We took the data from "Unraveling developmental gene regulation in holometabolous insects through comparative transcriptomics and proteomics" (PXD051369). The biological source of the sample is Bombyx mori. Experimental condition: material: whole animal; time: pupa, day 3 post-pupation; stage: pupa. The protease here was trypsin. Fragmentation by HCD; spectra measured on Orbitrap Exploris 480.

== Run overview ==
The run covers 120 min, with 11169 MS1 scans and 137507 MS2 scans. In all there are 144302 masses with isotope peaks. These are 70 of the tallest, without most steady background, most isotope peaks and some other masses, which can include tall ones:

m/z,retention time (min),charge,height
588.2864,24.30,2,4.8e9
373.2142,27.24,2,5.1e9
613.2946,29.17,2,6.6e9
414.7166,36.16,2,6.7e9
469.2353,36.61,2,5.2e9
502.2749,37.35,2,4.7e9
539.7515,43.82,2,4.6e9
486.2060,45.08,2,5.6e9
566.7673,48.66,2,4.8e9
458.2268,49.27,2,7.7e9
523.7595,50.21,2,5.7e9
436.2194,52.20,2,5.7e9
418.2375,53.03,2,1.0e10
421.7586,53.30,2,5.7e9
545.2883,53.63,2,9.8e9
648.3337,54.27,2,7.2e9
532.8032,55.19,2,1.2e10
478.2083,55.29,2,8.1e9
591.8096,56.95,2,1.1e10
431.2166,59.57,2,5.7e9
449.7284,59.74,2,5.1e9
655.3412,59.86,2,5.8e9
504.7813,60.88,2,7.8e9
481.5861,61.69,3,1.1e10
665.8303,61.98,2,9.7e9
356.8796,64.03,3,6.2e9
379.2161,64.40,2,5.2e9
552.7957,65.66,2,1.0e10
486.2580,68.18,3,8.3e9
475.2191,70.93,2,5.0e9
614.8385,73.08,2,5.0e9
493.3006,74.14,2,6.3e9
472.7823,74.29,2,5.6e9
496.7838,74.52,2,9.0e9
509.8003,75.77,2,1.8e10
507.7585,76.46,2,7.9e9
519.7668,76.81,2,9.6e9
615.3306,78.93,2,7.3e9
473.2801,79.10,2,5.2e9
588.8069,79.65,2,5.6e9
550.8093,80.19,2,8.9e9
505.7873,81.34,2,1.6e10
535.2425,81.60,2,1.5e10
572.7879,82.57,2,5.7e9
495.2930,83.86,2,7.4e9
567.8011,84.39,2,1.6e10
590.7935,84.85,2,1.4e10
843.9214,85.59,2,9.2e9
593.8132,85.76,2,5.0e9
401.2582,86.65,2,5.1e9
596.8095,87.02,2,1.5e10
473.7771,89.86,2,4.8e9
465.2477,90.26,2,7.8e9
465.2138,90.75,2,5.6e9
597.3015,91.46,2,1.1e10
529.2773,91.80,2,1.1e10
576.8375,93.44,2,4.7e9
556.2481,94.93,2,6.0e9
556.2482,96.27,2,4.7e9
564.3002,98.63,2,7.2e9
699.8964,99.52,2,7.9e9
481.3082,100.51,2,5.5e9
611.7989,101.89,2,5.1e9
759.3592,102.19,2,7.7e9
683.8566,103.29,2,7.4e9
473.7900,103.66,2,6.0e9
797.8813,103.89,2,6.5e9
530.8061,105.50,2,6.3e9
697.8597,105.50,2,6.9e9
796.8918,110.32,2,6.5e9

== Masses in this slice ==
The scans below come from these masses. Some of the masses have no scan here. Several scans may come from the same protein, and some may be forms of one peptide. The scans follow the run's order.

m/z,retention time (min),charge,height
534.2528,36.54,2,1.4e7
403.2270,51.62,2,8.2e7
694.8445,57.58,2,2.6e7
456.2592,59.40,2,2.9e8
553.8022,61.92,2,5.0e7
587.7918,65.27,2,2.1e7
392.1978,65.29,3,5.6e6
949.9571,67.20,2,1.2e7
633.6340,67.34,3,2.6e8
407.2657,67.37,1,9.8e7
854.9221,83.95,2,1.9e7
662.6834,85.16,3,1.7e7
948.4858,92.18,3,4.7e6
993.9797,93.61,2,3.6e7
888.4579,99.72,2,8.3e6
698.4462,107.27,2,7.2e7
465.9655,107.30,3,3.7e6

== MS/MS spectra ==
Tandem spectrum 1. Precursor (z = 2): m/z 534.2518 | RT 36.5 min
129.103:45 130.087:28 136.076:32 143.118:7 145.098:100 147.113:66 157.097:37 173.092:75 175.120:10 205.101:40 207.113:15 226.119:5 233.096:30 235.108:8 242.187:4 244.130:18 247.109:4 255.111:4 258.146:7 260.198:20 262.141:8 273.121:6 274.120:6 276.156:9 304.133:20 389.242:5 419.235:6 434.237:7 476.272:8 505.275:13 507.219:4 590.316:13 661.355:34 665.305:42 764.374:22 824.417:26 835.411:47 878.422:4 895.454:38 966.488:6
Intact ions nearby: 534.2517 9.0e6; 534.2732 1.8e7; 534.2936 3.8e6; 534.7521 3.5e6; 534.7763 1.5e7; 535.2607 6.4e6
Match: TMAVC(+57.02)ATTGR (99%)
From: Luciferin 4-monooxygenase (101747041, A0A8R1WI92)
Assigned peaks:
- y8, 835.411
- y6, 665.305
- a2, 205.101
- b2, 233.096
- y7, 764.374
- b3, 304.133
- y5, 505.275
- y1, 175.120
- y4, 434.237
Likely also present: TAAYANSIEK (2+, m/z 534.27): y1 147.113, b2 173.092, b3 244.130, y2 276.156, y3 389.242, y4 476.272, y5 590.316, y6 661.355, y7 824.417, y8 895.454, y9 966.488

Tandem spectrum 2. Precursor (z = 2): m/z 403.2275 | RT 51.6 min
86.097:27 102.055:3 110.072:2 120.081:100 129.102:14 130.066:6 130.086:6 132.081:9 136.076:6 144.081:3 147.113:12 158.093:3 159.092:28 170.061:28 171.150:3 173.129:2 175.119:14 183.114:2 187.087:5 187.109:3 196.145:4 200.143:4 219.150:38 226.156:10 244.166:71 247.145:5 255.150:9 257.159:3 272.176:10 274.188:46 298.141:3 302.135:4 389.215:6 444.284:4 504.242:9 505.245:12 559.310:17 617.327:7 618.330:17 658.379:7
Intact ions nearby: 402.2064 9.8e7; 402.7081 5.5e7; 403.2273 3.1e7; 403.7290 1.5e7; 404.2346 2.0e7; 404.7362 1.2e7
Match: FVDSIPK (99%)
From: Luciferin 4-monooxygenase (101747041, A0A8R1WI92)
Assigned peaks:
- imm. F, 120.081
- y2, 244.166
- a2, 219.150
- imm. L/I, 86.097
- y5, 559.310
- y1-18, 129.102
- y1, 147.113
- y2-18, 226.156
- y6, 658.379
- y1-17, 130.086
- b2, 247.145
- internal-VDS, 302.135
- y4, 444.284

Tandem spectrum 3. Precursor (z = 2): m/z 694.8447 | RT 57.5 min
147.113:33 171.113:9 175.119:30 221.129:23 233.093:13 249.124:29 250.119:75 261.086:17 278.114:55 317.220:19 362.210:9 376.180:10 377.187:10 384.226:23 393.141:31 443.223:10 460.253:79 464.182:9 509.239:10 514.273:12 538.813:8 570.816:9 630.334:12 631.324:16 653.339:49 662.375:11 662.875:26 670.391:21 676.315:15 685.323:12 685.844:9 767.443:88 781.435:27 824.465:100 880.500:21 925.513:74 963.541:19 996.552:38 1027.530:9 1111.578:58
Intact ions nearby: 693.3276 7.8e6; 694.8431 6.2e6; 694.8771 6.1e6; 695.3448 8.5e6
Match: NYDATGPPIPSTR (99%)
From: Luciferin 4-monooxygenase (101747041, A0A8R1WI92)
Assigned peaks:
- y8, 824.465
- y7, 767.443
- y4, 460.253
- a2, 250.119
- y9, 925.513
- y11, 1111.578
- b2, 278.114
- y10, 996.552
- b3, 393.141
- y1, 175.119
- y7^2+, 384.226
- y6, 670.391
- b2-17, 261.086
- y4-17, 443.223
- b4, 464.182
- p-18^2+, 685.844

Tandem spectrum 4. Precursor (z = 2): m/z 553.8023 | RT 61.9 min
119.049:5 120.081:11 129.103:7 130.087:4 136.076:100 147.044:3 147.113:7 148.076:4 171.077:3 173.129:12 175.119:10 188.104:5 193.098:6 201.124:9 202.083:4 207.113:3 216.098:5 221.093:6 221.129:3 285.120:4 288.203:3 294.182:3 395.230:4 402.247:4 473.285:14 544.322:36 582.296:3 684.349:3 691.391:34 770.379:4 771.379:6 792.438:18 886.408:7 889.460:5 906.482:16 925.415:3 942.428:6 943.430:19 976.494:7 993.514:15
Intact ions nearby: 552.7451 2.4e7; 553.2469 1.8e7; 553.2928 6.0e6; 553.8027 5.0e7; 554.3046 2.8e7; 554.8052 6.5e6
Match: LSNTFAANLR (99%)
From: Luciferin 4-monooxygenase (101747041, A0A8R1WI92)
Assigned peaks:
- y5, 544.322
- y6, 691.391
- y7, 792.438
- y8, 906.482
- y9, 993.514
- y4, 473.285
- a2, 173.129
- imm. F, 120.081
- y1, 175.119
- b2, 201.124
- y9-17, 976.494
- internal-NT, 216.098
- y8-17, 889.460
- internal-NT-28, 188.104
- internal-SN, 202.083
- y3, 402.247
- y2, 288.203

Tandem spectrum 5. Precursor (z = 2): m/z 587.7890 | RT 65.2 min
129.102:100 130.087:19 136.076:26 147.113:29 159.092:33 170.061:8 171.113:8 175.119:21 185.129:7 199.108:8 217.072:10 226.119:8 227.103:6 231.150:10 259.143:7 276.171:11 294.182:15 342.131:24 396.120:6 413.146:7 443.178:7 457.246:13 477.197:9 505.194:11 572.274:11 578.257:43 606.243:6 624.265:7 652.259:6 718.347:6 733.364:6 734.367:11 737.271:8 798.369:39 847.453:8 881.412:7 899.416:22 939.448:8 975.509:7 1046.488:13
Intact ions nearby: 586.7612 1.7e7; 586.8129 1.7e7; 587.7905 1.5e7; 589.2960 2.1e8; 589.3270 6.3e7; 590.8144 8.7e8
Match: KFTPEDYFK (90%)
From: Luciferin 4-monooxygenase (101747041, A0A8R1WI92)
Assigned peaks:
- y1-18, 129.102
- y6, 798.369
- y1, 147.113
- imm. Y, 136.076
- internal-PED, 342.131
- y7, 899.416
- y1-17, 130.087
- y2, 294.182
- y3, 457.246
- y8, 1046.488
- internal-PEDY, 505.194
- b2, 276.171
- y4, 572.274
- b7, 881.412
- internal-TPED, 443.178
- b2-17, 259.143
- b6, 718.347
- internal-PEDYF, 652.259

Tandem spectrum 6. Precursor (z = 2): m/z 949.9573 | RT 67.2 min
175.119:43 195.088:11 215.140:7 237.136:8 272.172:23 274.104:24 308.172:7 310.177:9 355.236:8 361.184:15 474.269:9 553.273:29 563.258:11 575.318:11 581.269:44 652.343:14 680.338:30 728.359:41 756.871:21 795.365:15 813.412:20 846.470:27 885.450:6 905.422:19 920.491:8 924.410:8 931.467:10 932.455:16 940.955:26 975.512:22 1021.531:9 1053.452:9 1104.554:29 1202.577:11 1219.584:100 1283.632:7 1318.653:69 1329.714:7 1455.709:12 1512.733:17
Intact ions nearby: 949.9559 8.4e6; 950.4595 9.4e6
Match: TGDLGHVDEEGTLTIADR (99%)
From: Luciferin 4-monooxygenase (101747041, A0A8R1WI92)
Assigned peaks:
- y11, 1219.584
- y12, 1318.653
- b6, 581.269
- y1, 175.119
- y13^2+, 728.359
- b7, 680.338
- y10, 1104.554
- a6, 553.273
- y8, 846.470
- p-18^2+, 940.955
- b3, 274.104
- y9, 975.512
- y14^2+, 756.871
- y15^2+, 813.412
- y14, 1512.733
- b8, 795.365
- y3, 361.184
- a7, 652.343
- y13, 1455.709
- internal-GH, 195.088
- b6-18, 563.258
- y5, 575.318
- b10, 1053.452
- y4, 474.269
- b9, 924.410
- internal-HV, 237.136
- internal-LGH, 308.172
- internal-TL, 215.140

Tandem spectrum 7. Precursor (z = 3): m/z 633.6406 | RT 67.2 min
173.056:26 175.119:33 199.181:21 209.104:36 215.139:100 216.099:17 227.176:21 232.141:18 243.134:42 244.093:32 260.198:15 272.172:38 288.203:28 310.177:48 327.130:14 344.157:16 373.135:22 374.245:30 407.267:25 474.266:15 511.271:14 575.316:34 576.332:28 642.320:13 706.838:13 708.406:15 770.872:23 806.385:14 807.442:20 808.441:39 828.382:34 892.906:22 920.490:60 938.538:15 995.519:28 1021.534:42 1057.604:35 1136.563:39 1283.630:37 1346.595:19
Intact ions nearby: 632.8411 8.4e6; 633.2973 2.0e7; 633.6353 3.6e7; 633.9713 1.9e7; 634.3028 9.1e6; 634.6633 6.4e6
The same neutral mass as scan 6, at another charge and at about the same time. Recurring here: scan 6's y1, y4 and y5.
Match: TGDLGHVDEEGTLTIADR (60%); or none of these (40%)
From: Luciferin 4-monooxygenase (101747041, A0A8R1WI92), if the peptide is right
Assigned peaks:
- y5, 575.316
- y1, 175.119
- y3-17, 344.157
- y4, 474.266

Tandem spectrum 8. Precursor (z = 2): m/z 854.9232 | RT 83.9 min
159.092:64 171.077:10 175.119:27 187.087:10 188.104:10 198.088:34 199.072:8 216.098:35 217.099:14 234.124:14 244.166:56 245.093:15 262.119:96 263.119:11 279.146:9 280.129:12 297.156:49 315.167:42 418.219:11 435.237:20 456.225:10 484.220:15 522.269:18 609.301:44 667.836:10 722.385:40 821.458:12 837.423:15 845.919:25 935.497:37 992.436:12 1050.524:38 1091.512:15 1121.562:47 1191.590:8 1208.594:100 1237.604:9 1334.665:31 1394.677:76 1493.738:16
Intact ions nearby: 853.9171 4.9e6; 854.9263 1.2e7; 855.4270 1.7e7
Match: QSVWSADNVISSPYR (99%)
From: Luciferin 4-monooxygenase (101747041, A0A8R1WI92)
Assigned peaks:
- y11, 1208.594
- y12, 1394.677
- imm. W, 159.092
- b3-18, 297.156
- y10, 1121.562
- y5, 609.301
- b3, 315.167
- y6, 722.385
- y9, 1050.524
- y8, 935.497
- b2, 216.098
- b2-18, 198.088
- y1, 175.119
- p-18^2+, 845.919
- y3, 435.237
- y4, 522.269
- y13, 1493.738
- b4-17, 484.220
- y7, 821.458
- a2, 188.104
- b2-17, 199.072

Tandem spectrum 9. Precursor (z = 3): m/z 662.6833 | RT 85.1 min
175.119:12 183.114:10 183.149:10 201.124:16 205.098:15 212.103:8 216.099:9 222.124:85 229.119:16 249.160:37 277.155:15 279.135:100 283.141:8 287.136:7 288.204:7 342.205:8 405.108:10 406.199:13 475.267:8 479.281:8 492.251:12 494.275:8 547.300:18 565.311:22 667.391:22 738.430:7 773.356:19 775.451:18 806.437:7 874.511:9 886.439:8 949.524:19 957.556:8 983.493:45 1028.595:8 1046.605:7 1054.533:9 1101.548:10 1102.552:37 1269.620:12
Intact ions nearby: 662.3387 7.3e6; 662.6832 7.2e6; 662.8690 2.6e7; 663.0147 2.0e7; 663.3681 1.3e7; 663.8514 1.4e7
Match: YIEVLVSGAAPLSASDTHR (90%)
From: Luciferin 4-monooxygenase (101747041, A0A8R1WI92)
Assigned peaks:
- y9, 983.493
- a2, 249.160
- y7, 773.356
- b2, 277.155
- b3, 406.199
- y9^2+, 492.251
- y1, 175.119
- y13, 1269.620
- y10, 1054.533
- internal-SGA, 216.099
- y8, 886.439
- internal-IEV, 342.205
- internal-SGAA, 287.136

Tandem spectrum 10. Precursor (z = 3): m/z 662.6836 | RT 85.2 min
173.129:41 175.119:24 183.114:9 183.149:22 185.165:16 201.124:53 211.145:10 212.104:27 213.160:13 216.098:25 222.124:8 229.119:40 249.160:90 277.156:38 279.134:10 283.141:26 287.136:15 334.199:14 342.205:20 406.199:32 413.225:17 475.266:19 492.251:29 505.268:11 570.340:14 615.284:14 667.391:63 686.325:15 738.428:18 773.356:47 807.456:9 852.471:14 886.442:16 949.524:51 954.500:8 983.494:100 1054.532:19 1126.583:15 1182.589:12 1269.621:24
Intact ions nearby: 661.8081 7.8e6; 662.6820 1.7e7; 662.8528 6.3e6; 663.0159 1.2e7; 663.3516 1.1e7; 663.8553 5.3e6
Same precursor as scan 9 and at about the same time. Shared peaks include scan 9's b3, y1, y7, y8, y9, y9^2+, y10 and y13.
Match: YIEVLVSGAAPLSASDTHR (99%)
From: Luciferin 4-monooxygenase (101747041, A0A8R1WI92)
Assigned peaks:
- y9, 983.494
- a2, 249.160
- internal-LS, 201.124
- y7, 773.356
- internal-LS-28, 173.129
- internal-EV, 229.119
- b2, 277.156
- b3, 406.199
- y9^2+, 492.251
- internal-SGA, 216.098
- y13, 1269.621
- y1, 175.119
- internal-PL-28, 183.149
- internal-IEV, 342.205
- y10, 1054.532
- y3, 413.225
- y8, 886.442
- internal-VL-28, 185.165
- y6, 686.325
- internal-SGAA, 287.136
- y5, 615.284
- internal-VL, 213.160
- y12, 1182.589
- b4, 505.268
- internal-PL, 211.145
- internal-LS-18, 183.114

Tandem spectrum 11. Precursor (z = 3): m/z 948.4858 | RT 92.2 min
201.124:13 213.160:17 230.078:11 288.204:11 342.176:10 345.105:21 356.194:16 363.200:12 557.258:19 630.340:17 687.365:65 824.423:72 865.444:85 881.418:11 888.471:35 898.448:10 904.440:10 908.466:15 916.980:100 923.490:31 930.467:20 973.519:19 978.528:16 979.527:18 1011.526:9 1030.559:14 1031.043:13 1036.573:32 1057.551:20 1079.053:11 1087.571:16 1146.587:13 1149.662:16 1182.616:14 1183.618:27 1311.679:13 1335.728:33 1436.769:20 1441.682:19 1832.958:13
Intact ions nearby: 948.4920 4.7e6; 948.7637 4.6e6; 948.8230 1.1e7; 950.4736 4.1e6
Match: IVDNDLNNIGPNQTGEILVHGPQVMR (99%)
From: Luciferin 4-monooxygenase (101747041, A0A8R1WI92)
Assigned peaks:
- y17^2+, 916.980
- y7, 824.423
- y6, 687.365
- y16^2+, 888.471
- y12, 1335.728
- y9, 1036.573
- y8, 923.490
- internal-DND, 345.105
- y13, 1436.769
- b5, 557.258
- y18^2+, 973.519
- b2, 213.160
- y5, 630.340
- y20^2+, 1087.571
- y10, 1149.662
- y17-17^2+, 908.466
- y19^2+, 1030.559
- y17, 1832.958
- b20^2+, 1079.053
- internal-DN, 230.078
- internal-LNN, 342.176
- b9, 1011.526
Likely also present: SSM(+15.99)DM(+15.99)QGFIPEYLSTR (2+, m/z 947.42): y3 363.200, y7 865.444, y8 978.528, y10 1182.616

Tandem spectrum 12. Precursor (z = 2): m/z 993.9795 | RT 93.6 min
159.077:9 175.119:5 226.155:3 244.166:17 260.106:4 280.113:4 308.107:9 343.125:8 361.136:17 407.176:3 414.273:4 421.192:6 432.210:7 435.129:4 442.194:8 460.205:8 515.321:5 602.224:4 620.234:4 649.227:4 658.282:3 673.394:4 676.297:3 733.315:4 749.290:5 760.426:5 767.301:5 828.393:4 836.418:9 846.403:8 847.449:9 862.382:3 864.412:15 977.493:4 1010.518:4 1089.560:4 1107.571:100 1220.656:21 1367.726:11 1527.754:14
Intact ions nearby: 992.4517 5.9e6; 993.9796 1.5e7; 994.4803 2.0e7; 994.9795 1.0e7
Match: SASDVC(+57.02)FLPYSSGTTGLPK (99%)
From: Luciferin 4-monooxygenase (101747041, A0A8R1WI92)
Assigned peaks:
- y11, 1107.571
- y12, 1220.656
- y2, 244.166
- b4, 361.136
- y14, 1527.754
- y13, 1367.726
- y9, 847.449
- internal-C(+57.02)F, 308.107
- b2, 159.077
- b4-18, 343.125
- b5, 460.205
- b5-18, 442.194
- a5, 432.210
- internal-C(+57.02)FL, 421.192
- y8, 760.426
- b7-18, 749.290
- b7, 767.301
- y5, 515.321
- internal-C(+57.02)F-28, 280.113
- y11-18, 1089.560
- b6-18, 602.224
- y4, 414.273
- internal-VC(+57.02), 260.106
- y10, 1010.518
- b6, 620.234
- y7, 673.394
- b8-18, 862.382
- y2-18, 226.155
- internal-VC(+57.02)F, 407.176

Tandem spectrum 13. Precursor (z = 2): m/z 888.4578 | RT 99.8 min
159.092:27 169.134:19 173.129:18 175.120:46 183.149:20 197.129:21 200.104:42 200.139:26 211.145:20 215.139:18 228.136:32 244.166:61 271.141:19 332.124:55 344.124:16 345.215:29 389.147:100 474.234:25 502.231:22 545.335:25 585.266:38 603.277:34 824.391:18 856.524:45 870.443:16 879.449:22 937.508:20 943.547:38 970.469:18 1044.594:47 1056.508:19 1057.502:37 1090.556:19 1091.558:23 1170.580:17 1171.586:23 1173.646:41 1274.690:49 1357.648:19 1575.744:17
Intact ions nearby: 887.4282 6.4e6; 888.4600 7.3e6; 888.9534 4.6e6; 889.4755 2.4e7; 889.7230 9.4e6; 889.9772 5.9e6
Match: (-17.03)-QGYGLTETSPTISLTPK (99%)
From: Luciferin 4-monooxygenase (101747041, A0A8R1WI92)
Assigned peaks:
- b4, 389.147
- y2, 244.166
- b3, 332.124
- y12, 1274.690
- y10, 1044.594
- y8, 856.524
- y11, 1173.646
- y9, 943.547
- b6-18, 585.266
- b6, 603.277
- y3, 345.215
- y5, 545.335
- a5, 474.234
- b5, 502.231
- p-18^2+, 879.449
- internal-LT-18, 197.129
- internal-LT, 215.139

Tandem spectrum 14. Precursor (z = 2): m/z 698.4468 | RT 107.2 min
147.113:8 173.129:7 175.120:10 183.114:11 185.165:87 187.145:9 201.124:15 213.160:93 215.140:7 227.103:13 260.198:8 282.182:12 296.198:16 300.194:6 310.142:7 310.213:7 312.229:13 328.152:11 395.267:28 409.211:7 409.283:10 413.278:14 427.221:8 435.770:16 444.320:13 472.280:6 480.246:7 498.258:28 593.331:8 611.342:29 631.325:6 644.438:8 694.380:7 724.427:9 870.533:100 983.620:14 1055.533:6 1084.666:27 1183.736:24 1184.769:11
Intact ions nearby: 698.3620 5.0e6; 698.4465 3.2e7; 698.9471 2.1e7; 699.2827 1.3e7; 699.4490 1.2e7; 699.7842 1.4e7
Match: IVVTLPETVAIIK (99%)
From: Luciferin 4-monooxygenase (101747041, A0A8R1WI92)
Assigned peaks:
- y8, 870.533
- b2, 213.160
- a2, 185.165
- internal-PETVAI, 611.342
- internal-PETVA, 498.258
- b4-18, 395.267
- y10, 1084.666
- y11, 1183.736
- y8^2+, 435.770
- internal-VT, 201.124
- y9, 983.620
- b4, 413.278
- internal-PE, 227.103
- y4, 444.320
- b3, 312.229
- internal-VVT-18, 282.182
- internal-PET, 328.152
- internal-VT-18, 183.114
- internal-TL-28, 187.145
- y1, 147.113
- y6, 644.438
- internal-PETV, 427.221
- y2, 260.198
- internal-TL, 215.140
- internal-VT-28, 173.129
- internal-PET-18, 310.142
- internal-VVT, 300.194

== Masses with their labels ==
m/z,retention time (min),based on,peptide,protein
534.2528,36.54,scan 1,TMAVC(+57.02)ATTGR,Luciferin 4-monooxygenase (A0A8R1WI92)
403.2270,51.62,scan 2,FVDSIPK,Luciferin 4-monooxygenase (A0A8R1WI92)
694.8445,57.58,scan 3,NYDATGPPIPSTR,Luciferin 4-monooxygenase (A0A8R1WI92)
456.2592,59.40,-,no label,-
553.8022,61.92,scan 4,LSNTFAANLR,Luciferin 4-monooxygenase (A0A8R1WI92)
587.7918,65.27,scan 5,KFTPEDYFK,Luciferin 4-monooxygenase (A0A8R1WI92)
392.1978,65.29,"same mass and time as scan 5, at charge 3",KFTPEDYFK,Luciferin 4-monooxygenase (A0A8R1WI92)
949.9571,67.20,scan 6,TGDLGHVDEEGTLTIADR,Luciferin 4-monooxygenase (A0A8R1WI92)
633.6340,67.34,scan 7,TGDLGHVDEEGTLTIADR (uncertain),"Luciferin 4-monooxygenase (A0A8R1WI92), if the peptide is right"
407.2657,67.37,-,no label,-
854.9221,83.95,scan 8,QSVWSADNVISSPYR,Luciferin 4-monooxygenase (A0A8R1WI92)
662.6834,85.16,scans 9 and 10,YIEVLVSGAAPLSASDTHR,Luciferin 4-monooxygenase (A0A8R1WI92)
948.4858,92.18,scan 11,IVDNDLNNIGPNQTGEILVHGPQVMR,Luciferin 4-monooxygenase (A0A8R1WI92)
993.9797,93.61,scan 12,SASDVC(+57.02)FLPYSSGTTGLPK,Luciferin 4-monooxygenase (A0A8R1WI92)
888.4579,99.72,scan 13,(-17.03)-QGYGLTETSPTISLTPK,Luciferin 4-monooxygenase (A0A8R1WI92)
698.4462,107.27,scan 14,IVVTLPETVAIIK,Luciferin 4-monooxygenase (A0A8R1WI92)
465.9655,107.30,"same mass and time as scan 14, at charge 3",IVVTLPETVAIIK,Luciferin 4-monooxygenase (A0A8R1WI92)

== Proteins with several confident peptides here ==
- Scans 1, 2, 3, 4, 5, 6, 8, 9, 10, 11, 12, 13 and 14: 12 peptides of Luciferin 4-monooxygenase (101747041, A0A8R1WI92). These scans cover residues 20-34, 58-67, 77-86, 144-156, 205-223, 289-297, 330-348, 361-377, 382-394, 397-422, 443-460 and 540-546 of its 563 residues. Scan 7 may belong here too.